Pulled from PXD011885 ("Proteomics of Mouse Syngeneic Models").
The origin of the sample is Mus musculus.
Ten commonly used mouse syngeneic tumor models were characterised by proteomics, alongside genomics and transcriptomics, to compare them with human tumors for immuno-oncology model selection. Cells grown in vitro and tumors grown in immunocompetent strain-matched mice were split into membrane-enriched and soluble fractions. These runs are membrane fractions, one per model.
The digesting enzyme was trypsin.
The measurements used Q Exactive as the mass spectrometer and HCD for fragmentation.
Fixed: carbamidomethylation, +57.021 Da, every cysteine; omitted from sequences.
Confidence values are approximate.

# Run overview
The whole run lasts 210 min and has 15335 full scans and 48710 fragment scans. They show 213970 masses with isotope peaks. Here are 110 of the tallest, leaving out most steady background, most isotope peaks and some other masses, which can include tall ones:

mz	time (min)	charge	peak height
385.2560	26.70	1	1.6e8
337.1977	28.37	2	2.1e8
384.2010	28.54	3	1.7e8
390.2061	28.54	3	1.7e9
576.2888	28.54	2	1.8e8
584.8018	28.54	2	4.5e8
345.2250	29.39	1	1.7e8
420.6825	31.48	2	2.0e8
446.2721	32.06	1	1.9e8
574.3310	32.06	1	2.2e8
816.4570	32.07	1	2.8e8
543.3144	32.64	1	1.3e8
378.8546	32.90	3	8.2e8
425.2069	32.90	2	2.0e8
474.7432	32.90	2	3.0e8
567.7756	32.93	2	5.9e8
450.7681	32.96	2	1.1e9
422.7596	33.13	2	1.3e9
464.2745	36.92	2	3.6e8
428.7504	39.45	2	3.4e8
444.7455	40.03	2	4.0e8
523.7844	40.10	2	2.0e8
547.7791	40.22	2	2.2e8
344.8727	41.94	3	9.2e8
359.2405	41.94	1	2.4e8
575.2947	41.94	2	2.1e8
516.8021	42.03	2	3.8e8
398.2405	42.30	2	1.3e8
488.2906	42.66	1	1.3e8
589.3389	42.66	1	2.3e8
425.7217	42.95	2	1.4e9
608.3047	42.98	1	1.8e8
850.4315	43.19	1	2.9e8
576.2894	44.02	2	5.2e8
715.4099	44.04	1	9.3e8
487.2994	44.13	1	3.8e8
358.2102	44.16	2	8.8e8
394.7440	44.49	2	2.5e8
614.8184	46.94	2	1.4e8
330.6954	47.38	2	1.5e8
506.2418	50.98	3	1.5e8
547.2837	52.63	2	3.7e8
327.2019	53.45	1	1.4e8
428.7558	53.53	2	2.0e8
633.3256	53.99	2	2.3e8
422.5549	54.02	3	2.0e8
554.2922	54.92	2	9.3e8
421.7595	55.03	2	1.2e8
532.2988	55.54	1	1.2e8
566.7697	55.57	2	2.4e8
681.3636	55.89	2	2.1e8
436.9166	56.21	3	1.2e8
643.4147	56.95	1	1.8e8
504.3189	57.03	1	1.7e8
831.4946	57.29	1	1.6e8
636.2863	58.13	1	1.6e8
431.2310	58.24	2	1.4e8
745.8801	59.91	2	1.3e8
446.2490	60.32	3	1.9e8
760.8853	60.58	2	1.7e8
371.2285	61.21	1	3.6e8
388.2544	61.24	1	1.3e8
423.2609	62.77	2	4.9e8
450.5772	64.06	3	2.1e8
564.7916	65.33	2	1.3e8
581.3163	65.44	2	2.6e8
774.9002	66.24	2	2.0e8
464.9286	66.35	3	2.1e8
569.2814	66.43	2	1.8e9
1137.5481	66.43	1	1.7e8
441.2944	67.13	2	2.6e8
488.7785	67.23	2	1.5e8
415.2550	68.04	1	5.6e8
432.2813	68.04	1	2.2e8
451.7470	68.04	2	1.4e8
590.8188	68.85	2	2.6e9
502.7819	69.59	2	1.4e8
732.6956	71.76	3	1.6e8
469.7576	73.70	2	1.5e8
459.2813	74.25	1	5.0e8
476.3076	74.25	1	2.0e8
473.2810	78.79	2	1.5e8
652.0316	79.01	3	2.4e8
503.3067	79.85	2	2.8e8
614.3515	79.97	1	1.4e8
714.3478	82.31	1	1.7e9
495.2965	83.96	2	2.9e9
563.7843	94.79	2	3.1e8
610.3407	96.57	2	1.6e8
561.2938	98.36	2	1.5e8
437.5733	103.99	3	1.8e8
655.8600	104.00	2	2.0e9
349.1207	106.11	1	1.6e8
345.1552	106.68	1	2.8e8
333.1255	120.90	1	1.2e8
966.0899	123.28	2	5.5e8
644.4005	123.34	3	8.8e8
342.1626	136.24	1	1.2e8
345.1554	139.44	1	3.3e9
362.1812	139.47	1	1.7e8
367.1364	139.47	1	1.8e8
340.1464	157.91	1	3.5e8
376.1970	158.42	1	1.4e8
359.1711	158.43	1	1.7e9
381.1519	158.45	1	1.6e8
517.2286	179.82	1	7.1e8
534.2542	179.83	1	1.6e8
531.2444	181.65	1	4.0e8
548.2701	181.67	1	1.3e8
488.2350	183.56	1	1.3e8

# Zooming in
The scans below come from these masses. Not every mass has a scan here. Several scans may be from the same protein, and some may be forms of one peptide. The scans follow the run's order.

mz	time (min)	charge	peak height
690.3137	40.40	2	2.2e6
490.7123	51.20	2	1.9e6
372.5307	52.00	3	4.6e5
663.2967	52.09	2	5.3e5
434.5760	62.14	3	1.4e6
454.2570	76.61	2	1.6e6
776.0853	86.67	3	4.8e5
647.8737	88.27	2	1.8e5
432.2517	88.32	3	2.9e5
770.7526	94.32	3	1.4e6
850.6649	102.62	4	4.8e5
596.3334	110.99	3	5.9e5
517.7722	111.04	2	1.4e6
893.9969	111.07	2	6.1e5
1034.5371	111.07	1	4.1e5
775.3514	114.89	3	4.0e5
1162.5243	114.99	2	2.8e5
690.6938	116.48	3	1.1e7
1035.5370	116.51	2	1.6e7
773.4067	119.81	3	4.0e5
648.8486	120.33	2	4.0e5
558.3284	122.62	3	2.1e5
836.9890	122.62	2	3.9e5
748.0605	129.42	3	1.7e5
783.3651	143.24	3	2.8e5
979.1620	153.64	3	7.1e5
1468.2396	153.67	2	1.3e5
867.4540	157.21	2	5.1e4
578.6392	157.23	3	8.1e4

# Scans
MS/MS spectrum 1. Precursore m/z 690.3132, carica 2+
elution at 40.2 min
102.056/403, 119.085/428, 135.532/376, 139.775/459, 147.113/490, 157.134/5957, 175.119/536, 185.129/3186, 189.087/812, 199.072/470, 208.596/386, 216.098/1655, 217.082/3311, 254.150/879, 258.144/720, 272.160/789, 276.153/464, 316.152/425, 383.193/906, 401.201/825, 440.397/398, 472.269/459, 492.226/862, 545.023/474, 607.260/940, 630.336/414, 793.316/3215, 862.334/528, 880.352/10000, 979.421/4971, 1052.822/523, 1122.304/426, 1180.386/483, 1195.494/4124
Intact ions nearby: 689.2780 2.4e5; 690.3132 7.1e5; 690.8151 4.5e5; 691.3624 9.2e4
First choice: ALSEVSGEDSEEK, high, 99%
Source protein: Volume-regulated anion channel subunit LRRC8C (Lrrc8c, Q8R502)
Annotated peaks: imm E = 102.056; y1 = 147.113; a2 = 157.134; b2 = 185.129; internal SE-CO = 189.087; internal SE-H2O = 199.072; internal SE = 217.082; b3-H2O = 254.150; y2-H2O = 258.144; b3 = 272.160; y2 = 276.153; internal SEV = 316.152; b4-H2O = 383.193; b4 = 401.201; y4 = 492.226; y5 = 607.260; y7 = 793.316; y8-H2O = 862.334; y8 = 880.352; y9 = 979.421; y11 = 1195.494

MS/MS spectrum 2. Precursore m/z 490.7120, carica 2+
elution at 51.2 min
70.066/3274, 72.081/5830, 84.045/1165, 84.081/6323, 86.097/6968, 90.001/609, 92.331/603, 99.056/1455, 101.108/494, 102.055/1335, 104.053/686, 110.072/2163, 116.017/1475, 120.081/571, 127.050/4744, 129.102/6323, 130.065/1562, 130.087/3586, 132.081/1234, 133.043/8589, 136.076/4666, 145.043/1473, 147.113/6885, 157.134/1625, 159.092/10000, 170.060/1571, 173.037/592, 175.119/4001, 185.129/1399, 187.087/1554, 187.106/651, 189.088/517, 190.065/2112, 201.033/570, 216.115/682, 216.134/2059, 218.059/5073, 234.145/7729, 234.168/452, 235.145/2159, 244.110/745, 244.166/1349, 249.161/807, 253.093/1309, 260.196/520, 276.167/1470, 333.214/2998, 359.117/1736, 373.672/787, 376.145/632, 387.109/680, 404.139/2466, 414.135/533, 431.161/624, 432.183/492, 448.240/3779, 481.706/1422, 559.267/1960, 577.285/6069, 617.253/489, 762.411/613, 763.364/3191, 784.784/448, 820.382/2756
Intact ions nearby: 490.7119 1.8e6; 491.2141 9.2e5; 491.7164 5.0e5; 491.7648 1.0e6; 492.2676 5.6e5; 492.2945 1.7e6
First choice: CGWEDVSK, high, 99%
Source protein: STEAP1 protein (Steap1, Q9CWR7)
Annotated peaks: imm V = 72.081; imm E-H2O = 84.045; imm K-NH3 = 84.081; imm K = 101.108; imm E = 102.055; y1-H2O = 129.102; y1-NH3 = 130.087; a1 = 133.043; y1 = 147.113; imm W = 159.092; internal VS = 187.106; a2 = 190.065; internal GW-CO = 216.115; y2-H2O = 216.134; b2 = 218.059; y2 = 234.145; internal GW = 244.110; y3 = 333.214; y6-NH3 2+ = 373.672; a3 = 376.145; b3 = 404.139; y4 = 448.240; parent-H2O 2+ = 481.706; y5-H2O = 559.267; y5 = 577.285; y6 = 763.364; y7 = 820.382

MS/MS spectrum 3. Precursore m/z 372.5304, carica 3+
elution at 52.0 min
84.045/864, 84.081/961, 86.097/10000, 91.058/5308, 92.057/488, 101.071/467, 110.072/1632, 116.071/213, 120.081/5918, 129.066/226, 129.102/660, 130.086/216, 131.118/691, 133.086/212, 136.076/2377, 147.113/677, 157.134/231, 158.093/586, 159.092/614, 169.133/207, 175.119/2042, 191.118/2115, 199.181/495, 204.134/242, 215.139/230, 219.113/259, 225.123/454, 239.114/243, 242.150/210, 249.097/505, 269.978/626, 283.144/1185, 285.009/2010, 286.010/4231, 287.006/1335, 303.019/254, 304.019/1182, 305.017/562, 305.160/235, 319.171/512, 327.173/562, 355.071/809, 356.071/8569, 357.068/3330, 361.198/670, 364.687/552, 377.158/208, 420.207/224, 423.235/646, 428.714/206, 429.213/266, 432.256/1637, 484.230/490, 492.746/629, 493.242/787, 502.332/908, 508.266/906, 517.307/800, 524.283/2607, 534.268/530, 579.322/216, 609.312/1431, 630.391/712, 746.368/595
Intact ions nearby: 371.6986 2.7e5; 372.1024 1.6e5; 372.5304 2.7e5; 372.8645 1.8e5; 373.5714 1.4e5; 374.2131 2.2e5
First choice: LQQHTFWR, high, 99%
Source protein: HEAT repeat-containing protein 1 (Heatr1, G3X9B1)
Annotated peaks: imm Q-NH3 = 84.045; imm L/I = 86.097; imm Q = 101.071; imm H = 110.072; imm F = 120.081; y1-NH3 = 158.093; imm W = 159.092; y1 = 175.119; b2-NH3 = 225.123; b2 = 242.150; y4 2+ = 305.160; y2 = 361.198; y5-H2O 2+ = 364.687; y6-H2O 2+ = 428.714; y7-H2O 2+ = 492.746; y7-NH3 2+ = 493.242; y3 = 508.266; y4 = 609.312; y5 = 746.368

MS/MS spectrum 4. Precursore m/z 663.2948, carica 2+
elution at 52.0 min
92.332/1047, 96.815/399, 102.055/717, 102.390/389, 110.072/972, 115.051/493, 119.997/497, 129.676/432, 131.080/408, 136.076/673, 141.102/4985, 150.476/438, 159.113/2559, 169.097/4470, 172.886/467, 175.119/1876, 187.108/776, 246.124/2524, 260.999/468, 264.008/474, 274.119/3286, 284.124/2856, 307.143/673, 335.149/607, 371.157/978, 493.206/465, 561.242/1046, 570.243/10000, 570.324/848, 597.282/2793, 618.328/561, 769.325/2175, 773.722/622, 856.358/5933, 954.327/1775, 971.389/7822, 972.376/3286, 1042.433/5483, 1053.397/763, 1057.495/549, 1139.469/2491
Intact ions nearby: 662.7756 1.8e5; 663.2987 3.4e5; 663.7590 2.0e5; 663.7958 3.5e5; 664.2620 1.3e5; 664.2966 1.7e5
First choice: VSPADSGDYVCR, high, 99%
Source protein: a variant or close relative of Basement membrane-specific heparan sulfate proteoglycan core protein (Hspg2, Q05793)
Annotated peaks: imm Y = 136.076; a2 = 159.113; b2-H2O = 169.097; y1 = 175.119; b2 = 187.108; internal PAD = 284.124; y2 = 335.149; internal SPAD = 371.157; y10-H2O 2+ = 561.242; y10 2+ = 570.243; y4 = 597.282; y6 = 769.325; y7 = 856.358; y8 = 971.389; y9 = 1042.433; y10 = 1139.469

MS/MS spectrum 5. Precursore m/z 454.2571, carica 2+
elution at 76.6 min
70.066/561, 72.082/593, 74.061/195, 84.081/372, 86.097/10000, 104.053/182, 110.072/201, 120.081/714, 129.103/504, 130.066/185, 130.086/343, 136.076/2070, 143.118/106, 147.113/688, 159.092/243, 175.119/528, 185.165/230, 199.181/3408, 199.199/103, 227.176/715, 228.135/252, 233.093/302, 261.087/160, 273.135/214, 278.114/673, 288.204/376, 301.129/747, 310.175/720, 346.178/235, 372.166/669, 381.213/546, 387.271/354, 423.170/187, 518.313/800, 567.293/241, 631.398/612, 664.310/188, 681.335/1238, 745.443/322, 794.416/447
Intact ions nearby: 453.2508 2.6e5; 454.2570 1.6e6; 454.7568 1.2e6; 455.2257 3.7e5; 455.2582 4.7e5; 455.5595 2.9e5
First choice: LLNWAYK, high, 99%
Source protein: STEAP1 protein (Steap1, Q9CWR7)
Annotated peaks: imm K-NH3 = 84.081; imm L/I = 86.097; y1-H2O = 129.103; y1-NH3 = 130.086; imm Y = 136.076; y1 = 147.113; imm W = 159.092; a2 = 199.181; b2 = 227.176; internal LN = 228.135; internal NW-CO = 273.135; internal NW = 301.129; y2 = 310.175; internal NWA = 372.166; y3 = 381.213; y4 = 567.293; y5-NH3 = 664.310; y5 = 681.335; y6 = 794.416

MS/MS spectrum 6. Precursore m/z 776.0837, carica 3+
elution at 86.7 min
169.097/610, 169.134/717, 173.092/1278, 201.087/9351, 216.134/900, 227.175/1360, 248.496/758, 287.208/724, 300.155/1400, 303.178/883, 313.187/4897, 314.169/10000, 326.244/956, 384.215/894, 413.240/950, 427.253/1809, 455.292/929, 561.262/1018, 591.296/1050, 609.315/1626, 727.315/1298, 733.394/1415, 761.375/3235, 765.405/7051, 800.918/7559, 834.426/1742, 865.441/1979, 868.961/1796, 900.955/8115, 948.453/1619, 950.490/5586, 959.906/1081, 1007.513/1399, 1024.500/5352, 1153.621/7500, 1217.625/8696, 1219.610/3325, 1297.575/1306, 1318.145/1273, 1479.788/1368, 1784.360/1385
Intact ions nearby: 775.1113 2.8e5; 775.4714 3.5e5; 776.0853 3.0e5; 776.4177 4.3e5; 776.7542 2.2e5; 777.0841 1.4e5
First choice: AELLVAEAPSKPIM[Oxidation]VTVEEQR, high, 99%
Source protein: Basement membrane-specific heparan sulfate proteoglycan core protein (Hspg2, Q05793)
Annotated peaks: internal AP = 169.097; a2 = 173.092; b2 = 201.087; internal SK = 216.134; internal LL = 227.175; internal VAE = 300.155; y2 = 303.178; internal PSK = 313.187; b3 = 314.169; internal LLV = 326.244; internal LVAE = 413.240; b4 = 427.253; y4 = 561.262; y10 2+ = 609.315; y6 = 761.375; y13 2+ = 765.405; y14 2+ = 800.918; y15 2+ = 865.441; y16-CH4SO 2+ = 868.961; y16 2+ = 900.955; y17 2+ = 950.490; y10-CH4SO = 1153.621; y10 = 1217.625

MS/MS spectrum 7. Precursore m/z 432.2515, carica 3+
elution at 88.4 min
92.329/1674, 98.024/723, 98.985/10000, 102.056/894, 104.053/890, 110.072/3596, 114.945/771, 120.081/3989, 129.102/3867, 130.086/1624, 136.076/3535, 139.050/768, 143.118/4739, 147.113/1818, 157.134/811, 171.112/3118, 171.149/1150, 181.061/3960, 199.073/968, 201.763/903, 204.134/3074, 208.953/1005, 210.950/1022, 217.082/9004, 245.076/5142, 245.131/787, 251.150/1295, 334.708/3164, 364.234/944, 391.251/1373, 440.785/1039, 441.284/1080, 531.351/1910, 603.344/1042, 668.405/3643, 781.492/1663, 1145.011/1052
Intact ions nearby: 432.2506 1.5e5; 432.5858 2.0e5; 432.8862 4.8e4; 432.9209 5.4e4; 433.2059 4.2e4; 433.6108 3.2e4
First choice: DEAVVLHLTLGK, high, 99%
Source protein: HEAT repeat-containing protein 1 (Heatr1, G3X9B1)
Annotated peaks: imm E = 102.056; imm H = 110.072; y1-H2O = 129.102; y1-NH3 = 130.086; internal AV-CO = 143.118; y1 = 147.113; internal AV = 171.112; y2 = 204.134; a2 = 217.082; b2 = 245.076; internal LH = 251.150; y6 2+ = 334.708; internal LHL = 364.234; y7 2+ = 391.251; y8 2+ = 440.785; y8 2+ isotope = 441.284; y5 = 531.351; y6 = 668.405; y7 = 781.492

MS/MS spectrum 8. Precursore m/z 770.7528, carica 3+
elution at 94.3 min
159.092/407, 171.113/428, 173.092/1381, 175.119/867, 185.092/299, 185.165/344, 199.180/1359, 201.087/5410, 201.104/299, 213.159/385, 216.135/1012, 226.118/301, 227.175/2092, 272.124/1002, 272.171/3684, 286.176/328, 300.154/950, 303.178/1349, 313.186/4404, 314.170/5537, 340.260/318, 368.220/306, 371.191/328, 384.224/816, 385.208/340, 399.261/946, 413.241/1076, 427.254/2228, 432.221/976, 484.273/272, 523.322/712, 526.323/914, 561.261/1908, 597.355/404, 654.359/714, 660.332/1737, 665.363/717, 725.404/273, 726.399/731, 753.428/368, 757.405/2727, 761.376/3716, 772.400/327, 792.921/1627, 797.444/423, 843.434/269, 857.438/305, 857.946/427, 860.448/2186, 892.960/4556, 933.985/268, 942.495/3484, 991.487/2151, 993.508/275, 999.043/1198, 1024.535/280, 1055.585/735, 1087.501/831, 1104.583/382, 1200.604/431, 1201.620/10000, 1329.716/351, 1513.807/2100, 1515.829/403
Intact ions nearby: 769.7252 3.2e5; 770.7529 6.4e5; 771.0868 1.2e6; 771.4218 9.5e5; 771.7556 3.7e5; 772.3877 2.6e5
Relative to scan 6, this peptide measures about 15.99 Da lighter. Shared peaks include scan 6's b2, b3, b4, y2, y4 and y6. Moved by the same mass, divided by the ion's charge: that scan's y10 to 1201.620, y13 2+ to 757.405, y14 2+ to 792.921, y15 2+ to 857.438, y16 2+ to 892.960.
First choice: AELLVAEAPSKPIMVTVEEQR, high, 99%
Source protein: Basement membrane-specific heparan sulfate proteoglycan core protein (Hspg2, Q05793)
Annotated peaks: internal VA = 171.113; a2 = 173.092; y1 = 175.119; internal PS = 185.092; internal LV-CO = 185.165; internal LL-CO = 199.180; b2 = 201.087; internal LV = 213.159; internal SK = 216.135; internal LL = 227.175; internal AEA = 272.124; a3 = 286.176; internal VAE = 300.154; y2 = 303.178; internal PSK = 313.186; b3 = 314.170; internal VAEA = 371.191; internal APSK = 384.224; a4 = 399.261; internal LVAE = 413.241; b4 = 427.254; y3 = 432.221; internal PSKPI = 523.322; b5 = 526.323; y4 = 561.261; b6 = 597.355; internal PSKPIM = 654.359; y5 = 660.332; y11 2+ = 665.363; b7 = 726.399; y13 2+ = 757.405; y6 = 761.376; y14 2+ = 792.921; b8 = 797.444; y7-NH3 = 843.434; y15 2+ = 857.438; y15 2+ isotope = 857.946; y7 = 860.448; y16 2+ = 892.960; y17-NH3 2+ = 933.985; y17 2+ = 942.495; y8 = 991.487; y18 2+ = 999.043; y19 2+ = 1055.585; y9 = 1104.583; y10 = 1201.620; y11 = 1329.716; y13 = 1513.807

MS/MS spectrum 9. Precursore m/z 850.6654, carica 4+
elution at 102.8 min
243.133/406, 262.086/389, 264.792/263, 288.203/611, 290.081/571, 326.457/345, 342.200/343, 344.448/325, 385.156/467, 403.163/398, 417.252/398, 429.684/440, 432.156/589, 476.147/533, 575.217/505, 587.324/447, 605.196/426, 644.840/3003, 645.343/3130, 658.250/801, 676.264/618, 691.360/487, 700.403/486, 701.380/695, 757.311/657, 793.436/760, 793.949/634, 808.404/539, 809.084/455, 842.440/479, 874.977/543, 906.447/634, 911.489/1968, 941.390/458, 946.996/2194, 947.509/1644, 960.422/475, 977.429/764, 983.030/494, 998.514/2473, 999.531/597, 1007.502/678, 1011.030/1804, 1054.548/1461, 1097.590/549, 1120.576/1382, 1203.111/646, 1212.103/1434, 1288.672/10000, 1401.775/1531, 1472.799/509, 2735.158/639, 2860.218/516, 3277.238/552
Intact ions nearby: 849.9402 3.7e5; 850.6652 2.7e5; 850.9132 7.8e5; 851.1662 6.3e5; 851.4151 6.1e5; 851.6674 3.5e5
First choice: CEEGVTVTTPSMSGAGSYLALPALTNTHHELR, high, 99%
Source protein: Basement membrane-specific heparan sulfate proteoglycan core protein (Hspg2, Q05793)
Annotated peaks: internal EL = 243.133; a2 = 262.086; y2 = 288.203; b2 = 290.081; internal PSMS = 403.163; y3 = 417.252; b4 = 476.147; b5 = 575.217; y11 2+ = 644.840; y11 2+ isotope = 645.343; b6-H2O = 658.250; b6 = 676.264; y5 = 691.360; y12 2+ = 701.380; b7-H2O = 757.311; y14 2+ = 793.436; y23 3+ = 808.404; y15 2+ = 874.977; y7 = 906.447; y17 2+ = 946.996; b9 = 977.429; y8 = 1007.502; y19 2+ = 1011.030; y20 2+ = 1054.548; y9 = 1120.576; y23-H2O 2+ = 1203.111; y23 2+ = 1212.103; y11 = 1288.672; y12 = 1401.775; y13 = 1472.799

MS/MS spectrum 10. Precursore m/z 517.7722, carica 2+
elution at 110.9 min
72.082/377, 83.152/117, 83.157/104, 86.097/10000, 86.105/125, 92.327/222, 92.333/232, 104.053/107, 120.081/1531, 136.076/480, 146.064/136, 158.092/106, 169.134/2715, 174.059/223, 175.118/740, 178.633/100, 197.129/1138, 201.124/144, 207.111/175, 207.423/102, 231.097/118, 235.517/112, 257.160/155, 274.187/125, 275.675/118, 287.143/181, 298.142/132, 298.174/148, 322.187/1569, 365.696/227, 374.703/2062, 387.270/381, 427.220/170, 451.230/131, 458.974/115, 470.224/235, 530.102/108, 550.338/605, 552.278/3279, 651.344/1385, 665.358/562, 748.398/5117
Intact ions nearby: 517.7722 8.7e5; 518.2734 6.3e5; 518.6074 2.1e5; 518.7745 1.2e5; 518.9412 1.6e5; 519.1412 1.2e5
First choice: [Acetyl]-MIPVTEFR, high, 99%
Source protein: Volume-regulated anion channel subunit LRRC8C (Lrrc8c, Q8R502)
Annotated peaks: imm V = 72.082; imm L/I = 86.097; imm M = 104.053; imm F = 120.081; a1 = 146.064; y1-NH3 = 158.092; internal PV-CO = 169.134; b1 = 174.059; y1 = 175.118; internal PV = 197.129; internal VT = 201.124; internal TE = 231.097; b2 = 287.143; internal PVT = 298.174; y2 = 322.187; y6-H2O 2+ = 365.696; y6 2+ = 374.703; internal PVTE = 427.220; y3 = 451.230; y4 = 552.278; y5 = 651.344; y6 = 748.398

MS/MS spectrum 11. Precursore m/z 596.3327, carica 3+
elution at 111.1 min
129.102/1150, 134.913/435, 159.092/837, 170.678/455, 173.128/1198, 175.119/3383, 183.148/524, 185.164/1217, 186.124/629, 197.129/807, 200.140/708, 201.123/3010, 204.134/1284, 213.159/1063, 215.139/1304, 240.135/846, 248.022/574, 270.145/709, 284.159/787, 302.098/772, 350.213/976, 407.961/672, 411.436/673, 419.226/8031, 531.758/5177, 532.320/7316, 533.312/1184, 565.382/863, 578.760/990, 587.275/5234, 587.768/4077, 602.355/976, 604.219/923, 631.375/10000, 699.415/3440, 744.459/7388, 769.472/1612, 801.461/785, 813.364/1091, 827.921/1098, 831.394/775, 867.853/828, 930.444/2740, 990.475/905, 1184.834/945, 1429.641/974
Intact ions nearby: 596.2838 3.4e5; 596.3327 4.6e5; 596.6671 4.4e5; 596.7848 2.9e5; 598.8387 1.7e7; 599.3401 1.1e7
First choice: LSTVVDADEIIVLSQGK, fairly high, 90%
Source protein: Iron-sulfur clusters transporter ABCB7, mitochondrial (Abcb7, Q61102)
Annotated peaks: y1-H2O = 129.102; a2 = 173.128; y2-H2O = 186.124; b2 = 201.123; y2 = 204.134; b3-H2O = 284.159; internal DAD = 302.098; y4 = 419.226; y6 = 631.375; y7 = 744.459; b9 = 930.444

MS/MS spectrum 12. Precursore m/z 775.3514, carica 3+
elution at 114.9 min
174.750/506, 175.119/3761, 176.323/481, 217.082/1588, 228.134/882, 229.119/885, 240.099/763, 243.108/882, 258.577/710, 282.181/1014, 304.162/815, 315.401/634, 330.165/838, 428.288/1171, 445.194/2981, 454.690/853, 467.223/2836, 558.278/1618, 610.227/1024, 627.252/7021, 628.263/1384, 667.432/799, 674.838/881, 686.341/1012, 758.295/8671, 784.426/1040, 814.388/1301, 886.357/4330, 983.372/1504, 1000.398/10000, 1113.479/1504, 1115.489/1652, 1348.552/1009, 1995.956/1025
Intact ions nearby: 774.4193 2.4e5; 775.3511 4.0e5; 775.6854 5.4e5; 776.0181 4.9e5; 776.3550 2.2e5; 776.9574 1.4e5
First choice: TDLDLQQYSFINQMCYER, high, 99%
Source protein: Volume-regulated anion channel subunit LRRC8C (Lrrc8c, Q8R502)
Annotated peaks: y1 = 175.119; b2 = 217.082; internal IN = 228.134; internal DL = 229.119; internal NQ = 243.108; y2 = 304.162; b3 = 330.165; b4 = 445.194; y3 = 467.223; b5 = 558.278; y4-NH3 = 610.227; y4 = 627.252; b6 = 686.341; y5 = 758.295; b7 = 814.388; y6 = 886.357; y7-NH3 = 983.372; y7 = 1000.398; y8 = 1113.479

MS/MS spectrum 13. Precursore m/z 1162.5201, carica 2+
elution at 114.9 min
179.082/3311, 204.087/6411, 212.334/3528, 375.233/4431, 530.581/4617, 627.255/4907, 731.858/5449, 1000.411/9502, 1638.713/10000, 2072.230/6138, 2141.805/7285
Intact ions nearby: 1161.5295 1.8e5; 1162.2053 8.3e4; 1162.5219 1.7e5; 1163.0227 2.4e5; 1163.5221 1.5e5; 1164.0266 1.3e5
First choice: TDLDLQQYSFINQMCYER, low, 60%; else anything else, low, 40%
Source protein: Volume-regulated anion channel subunit LRRC8C (Lrrc8c, Q8R502), if the peptide is right
Annotated peaks: y4 = 627.255; y7 = 1000.411; y12 = 1638.713

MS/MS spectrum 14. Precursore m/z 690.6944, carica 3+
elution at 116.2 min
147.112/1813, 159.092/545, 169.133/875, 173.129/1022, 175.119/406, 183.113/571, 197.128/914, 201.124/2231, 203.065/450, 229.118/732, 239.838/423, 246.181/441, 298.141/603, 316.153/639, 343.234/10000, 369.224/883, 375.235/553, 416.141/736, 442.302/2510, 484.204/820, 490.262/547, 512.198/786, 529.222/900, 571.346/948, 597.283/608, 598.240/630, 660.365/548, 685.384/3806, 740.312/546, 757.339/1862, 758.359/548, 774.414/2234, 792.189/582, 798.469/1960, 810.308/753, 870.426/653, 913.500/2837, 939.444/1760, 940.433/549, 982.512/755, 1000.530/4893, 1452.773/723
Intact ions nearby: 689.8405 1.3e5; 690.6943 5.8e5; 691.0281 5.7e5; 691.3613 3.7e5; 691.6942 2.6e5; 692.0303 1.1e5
First choice: LDGNELDLSLSDLNEVPVK, high, 99%
Source protein: Leucine-rich repeat-containing protein 59 (Lrrc59, Q922Q8)
Annotated peaks: y1 = 147.112; internal VP-CO = 169.133; internal VP = 197.128; a2 = 201.124; internal SD = 203.065; b2 = 229.118; y2 = 246.181; y3 = 343.234; internal DGNE = 416.141; y4 = 442.302; b5-NH3 = 512.198; b5 = 529.222; y5 = 571.346; y6 = 685.384; b7-NH3 = 740.312; b7 = 757.339; y7 = 798.469; b8 = 870.426; y8 = 913.500; b9-H2O = 939.444; b9-NH3 = 940.433; y9-H2O = 982.512; y9 = 1000.530

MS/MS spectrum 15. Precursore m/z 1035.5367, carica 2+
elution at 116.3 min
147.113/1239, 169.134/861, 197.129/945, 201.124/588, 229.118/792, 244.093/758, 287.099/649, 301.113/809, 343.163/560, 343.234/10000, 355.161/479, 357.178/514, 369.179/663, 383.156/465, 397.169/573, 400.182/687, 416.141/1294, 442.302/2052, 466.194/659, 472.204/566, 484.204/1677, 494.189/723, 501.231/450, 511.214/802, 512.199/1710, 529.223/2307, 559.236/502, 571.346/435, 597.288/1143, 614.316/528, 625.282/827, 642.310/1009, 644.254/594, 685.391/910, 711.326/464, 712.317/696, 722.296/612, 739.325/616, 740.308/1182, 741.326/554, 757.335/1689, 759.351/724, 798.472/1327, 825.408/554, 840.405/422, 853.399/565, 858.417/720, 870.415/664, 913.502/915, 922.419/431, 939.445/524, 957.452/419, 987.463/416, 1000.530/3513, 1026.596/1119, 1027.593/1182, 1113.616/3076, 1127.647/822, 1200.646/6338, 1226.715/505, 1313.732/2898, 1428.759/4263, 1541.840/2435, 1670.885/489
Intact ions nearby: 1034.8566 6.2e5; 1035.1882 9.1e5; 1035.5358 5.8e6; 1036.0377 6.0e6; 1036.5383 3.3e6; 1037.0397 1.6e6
The same neutral mass as scan 14, in a different charge state and at about the same time. The peaks in common include that scan's y1, y3, y4, y5, y6, y7, y8 and y9.
First choice: LDGNELDLSLSDLNEVPVK, high, 99%
Source protein: Leucine-rich repeat-containing protein 59 (Lrrc59, Q922Q8)
Annotated peaks: y1 = 147.113; internal VP-CO = 169.134; internal VP = 197.129; a2 = 201.124; b2 = 229.118; internal NE = 244.093; internal DGN = 287.099; internal GNE = 301.113; internal DLN = 343.163; y3 = 343.234; internal NEL = 357.178; b4-NH3 = 383.156; b4 = 400.182; internal DGNE = 416.141; y4 = 442.302; internal NELD = 472.204; a5 = 501.231; b5-H2O = 511.214; b5-NH3 = 512.199; b5 = 529.223; y5 = 571.346; a6 = 614.316; b6-NH3 = 625.282; b6 = 642.310; y6 = 685.391; b7-H2O = 739.325; b7-NH3 = 740.308; b7 = 757.335; y7 = 798.472; b8-NH3 = 853.399; b8 = 870.415; y8 = 913.502; b9-H2O = 939.445; b9 = 957.452; y9 = 1000.530; y10 = 1113.616; y11 = 1200.646; y12 = 1313.732; y13 = 1428.759; y14 = 1541.840; y15 = 1670.885

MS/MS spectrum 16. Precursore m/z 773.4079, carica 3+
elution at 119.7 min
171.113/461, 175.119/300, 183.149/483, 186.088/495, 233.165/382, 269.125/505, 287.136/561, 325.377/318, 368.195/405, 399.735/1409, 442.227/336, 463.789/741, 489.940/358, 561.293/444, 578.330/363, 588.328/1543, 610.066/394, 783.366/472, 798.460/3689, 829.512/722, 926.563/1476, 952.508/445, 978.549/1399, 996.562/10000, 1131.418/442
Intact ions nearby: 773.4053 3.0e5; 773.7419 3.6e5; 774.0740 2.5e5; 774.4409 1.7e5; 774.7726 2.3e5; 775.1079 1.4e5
First choice: GQTVTFTCVATGVPTPIINWR, fairly high, 90%
Source protein: Basement membrane-specific heparan sulfate proteoglycan core protein (Hspg2, Q05793)
Annotated peaks: internal VA = 171.113; y1 = 175.119; b2 = 186.088; b3-H2O = 269.125; b3 = 287.136; b4-H2O = 368.195; y6 2+ = 399.735; y4 = 588.328; y6 = 798.460; y8-H2O = 978.549; y8 = 996.562

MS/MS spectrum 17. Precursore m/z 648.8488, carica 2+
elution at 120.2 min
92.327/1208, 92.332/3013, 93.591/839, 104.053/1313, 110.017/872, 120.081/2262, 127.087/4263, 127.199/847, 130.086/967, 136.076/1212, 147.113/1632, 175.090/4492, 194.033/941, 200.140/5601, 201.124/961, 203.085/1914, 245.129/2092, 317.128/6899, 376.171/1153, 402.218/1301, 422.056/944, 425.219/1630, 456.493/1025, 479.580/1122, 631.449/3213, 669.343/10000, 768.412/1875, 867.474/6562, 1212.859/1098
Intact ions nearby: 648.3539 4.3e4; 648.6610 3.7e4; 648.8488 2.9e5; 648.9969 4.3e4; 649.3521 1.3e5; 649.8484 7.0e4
First choice: AMNIVVPFMFK, high, 99%
Source protein: Iron-sulfur clusters transporter ABCB7, mitochondrial (Abcb7, Q61102)
Annotated peaks: imm M = 104.053; imm F = 120.081; y1-NH3 = 130.086; y1 = 147.113; a2 = 175.090; b2 = 203.085; internal PF = 245.129; b3 = 317.128; internal PFM = 376.171; y3 = 425.219; y5 = 669.343; y6 = 768.412; y7 = 867.474

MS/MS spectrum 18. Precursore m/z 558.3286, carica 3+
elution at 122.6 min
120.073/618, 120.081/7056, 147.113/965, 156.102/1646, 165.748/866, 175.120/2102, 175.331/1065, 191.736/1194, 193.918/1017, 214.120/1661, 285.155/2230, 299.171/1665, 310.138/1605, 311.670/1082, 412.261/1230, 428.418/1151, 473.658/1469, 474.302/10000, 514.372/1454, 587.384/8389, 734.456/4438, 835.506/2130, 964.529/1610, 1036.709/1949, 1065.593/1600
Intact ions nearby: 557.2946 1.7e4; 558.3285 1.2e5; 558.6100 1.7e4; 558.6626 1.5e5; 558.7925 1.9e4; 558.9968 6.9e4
First choice: VNALLPTETFISVIR, high, 99%
Source protein: HEAT repeat-containing protein 1 (Heatr1, G3X9B1)
Annotated peaks: imm F = 120.081; y1 = 175.120; b2 = 214.120; b3 = 285.155; internal NAL = 299.171; y4 = 474.302; y5 = 587.384; y6 = 734.456; y7 = 835.506; y8 = 964.529; y9 = 1065.593

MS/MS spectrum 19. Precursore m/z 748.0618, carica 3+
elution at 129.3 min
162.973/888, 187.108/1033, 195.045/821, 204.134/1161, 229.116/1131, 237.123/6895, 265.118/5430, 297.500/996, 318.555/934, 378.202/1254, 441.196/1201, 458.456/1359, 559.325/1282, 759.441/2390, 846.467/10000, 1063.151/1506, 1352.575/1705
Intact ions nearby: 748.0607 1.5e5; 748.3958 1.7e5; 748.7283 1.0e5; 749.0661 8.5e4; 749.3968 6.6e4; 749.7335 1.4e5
First choice: TYIVEETVGQYLSSINLQGK, fairly high, 90%
Source protein: Protein odr-4 homolog (Odr4, Q4PJX1)
Annotated peaks: y2-NH3 = 187.108; y2 = 204.134; internal VE = 229.116; a2 = 237.123; b2 = 265.118; b3 = 378.202; y5 = 559.325; y7 = 759.441; y8 = 846.467

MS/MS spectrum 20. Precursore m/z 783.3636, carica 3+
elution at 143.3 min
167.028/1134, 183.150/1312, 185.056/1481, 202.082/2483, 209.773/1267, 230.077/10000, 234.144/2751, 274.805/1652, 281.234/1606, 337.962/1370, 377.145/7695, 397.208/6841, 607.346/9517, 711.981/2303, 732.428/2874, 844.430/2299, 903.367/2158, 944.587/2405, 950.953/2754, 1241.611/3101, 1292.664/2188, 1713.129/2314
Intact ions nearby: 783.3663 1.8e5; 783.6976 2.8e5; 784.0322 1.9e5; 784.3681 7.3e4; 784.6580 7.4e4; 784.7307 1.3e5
First choice: NDFAFMLHMIDQYDPLYSK, fairly high, 90%
Source protein: Volume-regulated anion channel subunit LRRC8C (Lrrc8c, Q8R502)
Annotated peaks: a2 = 202.082; b2 = 230.077; y2 = 234.144; b3 = 377.145; y3 = 397.208; y5 = 607.346; y15 2+ = 950.953; y10 = 1241.611

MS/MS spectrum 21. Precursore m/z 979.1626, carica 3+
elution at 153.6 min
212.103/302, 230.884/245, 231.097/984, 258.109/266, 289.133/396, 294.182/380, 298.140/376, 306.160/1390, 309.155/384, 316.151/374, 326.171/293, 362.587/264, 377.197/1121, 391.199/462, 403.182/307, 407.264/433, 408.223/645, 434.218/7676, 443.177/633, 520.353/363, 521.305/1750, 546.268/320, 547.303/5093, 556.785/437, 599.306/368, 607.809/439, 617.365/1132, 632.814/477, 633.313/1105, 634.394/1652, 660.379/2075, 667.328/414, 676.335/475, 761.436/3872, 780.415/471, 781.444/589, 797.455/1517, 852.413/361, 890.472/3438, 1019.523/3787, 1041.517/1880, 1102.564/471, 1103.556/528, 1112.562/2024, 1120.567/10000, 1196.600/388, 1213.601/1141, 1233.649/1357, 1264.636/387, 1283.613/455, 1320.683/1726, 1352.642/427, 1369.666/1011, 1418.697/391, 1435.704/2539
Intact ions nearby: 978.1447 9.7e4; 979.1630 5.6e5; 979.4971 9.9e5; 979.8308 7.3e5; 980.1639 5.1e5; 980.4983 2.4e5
First choice: NPPVILYDEATSSLDSITEETILGAMR, high, 99%
Source protein: Iron-sulfur clusters transporter ABCB7, mitochondrial (Abcb7, Q61102)
Annotated peaks: b2 = 212.103; internal TE = 231.097; y2-NH3 = 289.133; internal PPV = 294.182; internal SLD-H2O = 298.140; y2 = 306.160; b3 = 309.155; internal SLD = 316.151; y3 = 377.197; b4-NH3 = 391.199; internal SSLD = 403.182; internal PPVI = 407.264; b4 = 408.223; y4 = 434.218; internal PPVIL = 520.353; b5 = 521.305; y5 = 547.303; b6-NH3 = 617.365; b6 = 634.394; y6 = 660.379; y7 = 761.436; b7 = 797.455; y8 = 890.472; y9 = 1019.523; b9 = 1041.517; y10-H2O = 1102.564; y10-NH3 = 1103.556; b10 = 1112.562; y10 = 1120.567; b11-NH3 = 1196.600; b11 = 1213.601; y11 = 1233.649; y23 2+ = 1264.636; b12-NH3 = 1283.613; y12 = 1320.683; b13-H2O = 1369.666; y13-NH3 = 1418.697; y13 = 1435.704

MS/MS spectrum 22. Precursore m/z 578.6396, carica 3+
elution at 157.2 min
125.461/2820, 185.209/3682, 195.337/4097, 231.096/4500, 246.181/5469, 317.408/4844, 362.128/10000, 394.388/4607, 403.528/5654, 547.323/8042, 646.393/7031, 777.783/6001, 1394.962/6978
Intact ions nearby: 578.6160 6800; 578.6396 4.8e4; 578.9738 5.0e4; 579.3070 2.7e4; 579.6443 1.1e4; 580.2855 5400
First choice: TEGWIIDCLVAMVVK, fairly high, 90%
Source protein: HEAT repeat-containing protein 1 (Heatr1, G3X9B1)
Annotated peaks: b2 = 231.096; y2 = 246.181; y5 = 547.323; y6 = 646.393

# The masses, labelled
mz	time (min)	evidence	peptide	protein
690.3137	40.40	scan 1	ALSEVSGEDSEEK	Lrrc8c
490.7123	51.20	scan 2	CGWEDVSK	Steap1
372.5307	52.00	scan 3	LQQHTFWR	Heatr1
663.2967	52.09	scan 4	VSPADSGDYVCR	a variant or close relative of Hspg2
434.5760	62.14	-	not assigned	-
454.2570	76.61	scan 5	LLNWAYK	Steap1
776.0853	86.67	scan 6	AELLVAEAPSKPIM[Oxidation]VTVEEQR	Hspg2
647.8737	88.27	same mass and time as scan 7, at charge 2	DEAVVLHLTLGK	Heatr1
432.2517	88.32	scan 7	DEAVVLHLTLGK	Heatr1
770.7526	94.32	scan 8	AELLVAEAPSKPIMVTVEEQR	Hspg2
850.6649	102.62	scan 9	CEEGVTVTTPSMSGAGSYLALPALTNTHHELR	Hspg2
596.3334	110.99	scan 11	LSTVVDADEIIVLSQGK	Abcb7
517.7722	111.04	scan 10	[Acetyl]-MIPVTEFR	Lrrc8c
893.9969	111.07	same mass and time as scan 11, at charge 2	LSTVVDADEIIVLSQGK	Abcb7
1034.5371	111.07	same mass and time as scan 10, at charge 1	[Acetyl]-MIPVTEFR	Lrrc8c
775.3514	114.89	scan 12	TDLDLQQYSFINQMCYER	Lrrc8c
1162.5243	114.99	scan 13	TDLDLQQYSFINQMCYER (uncertain)	Lrrc8c, if the peptide is right
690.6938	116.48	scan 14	LDGNELDLSLSDLNEVPVK	Lrrc59
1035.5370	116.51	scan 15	LDGNELDLSLSDLNEVPVK	Lrrc59
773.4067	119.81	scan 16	GQTVTFTCVATGVPTPIINWR	Hspg2
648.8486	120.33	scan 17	AMNIVVPFMFK	Abcb7
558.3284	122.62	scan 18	VNALLPTETFISVIR	Heatr1
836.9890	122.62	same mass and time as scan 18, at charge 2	VNALLPTETFISVIR	Heatr1
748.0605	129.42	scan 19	TYIVEETVGQYLSSINLQGK	Odr4
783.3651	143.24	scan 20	NDFAFMLHMIDQYDPLYSK	Lrrc8c
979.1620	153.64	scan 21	NPPVILYDEATSSLDSITEETILGAMR	Abcb7
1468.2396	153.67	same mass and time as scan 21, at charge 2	NPPVILYDEATSSLDSITEETILGAMR	Abcb7
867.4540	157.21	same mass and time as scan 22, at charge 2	TEGWIIDCLVAMVVK	Heatr1
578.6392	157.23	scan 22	TEGWIIDCLVAMVVK	Heatr1

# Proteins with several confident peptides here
- Scans 1, 10, 12 and 20: 4 peptides of Volume-regulated anion channel subunit LRRC8C (Lrrc8c, Q8R502). These scans cover residues 1-8, 101-118, 174-186 and 368-386 of its 803 residues. Scan 13 may belong here too.
- Scans 2 and 5: 2 peptides of STEAP1 protein (Steap1, Q9CWR7). These scans cover residues 192-198 and 322-329 of its 339 residues.
- Scans 3, 7, 18 and 22: 4 peptides of HEAT repeat-containing protein 1 (Heatr1, G3X9B1). These scans cover residues 1055-1066, 1590-1604, 1626-1633 and 1891-1905 of its 2143 residues.
- Scans 4, 6, 8, 9 and 16: 4 peptides of Basement membrane-specific heparan sulfate proteoglycan core protein (Hspg2, Q05793) or of its close relatives.
- Scans 11, 17 and 21: 3 peptides of Iron-sulfur clusters transporter ABCB7, mitochondrial (Abcb7, Q61102). These scans cover residues 152-162, 626-652 and 667-683 of its 752 residues.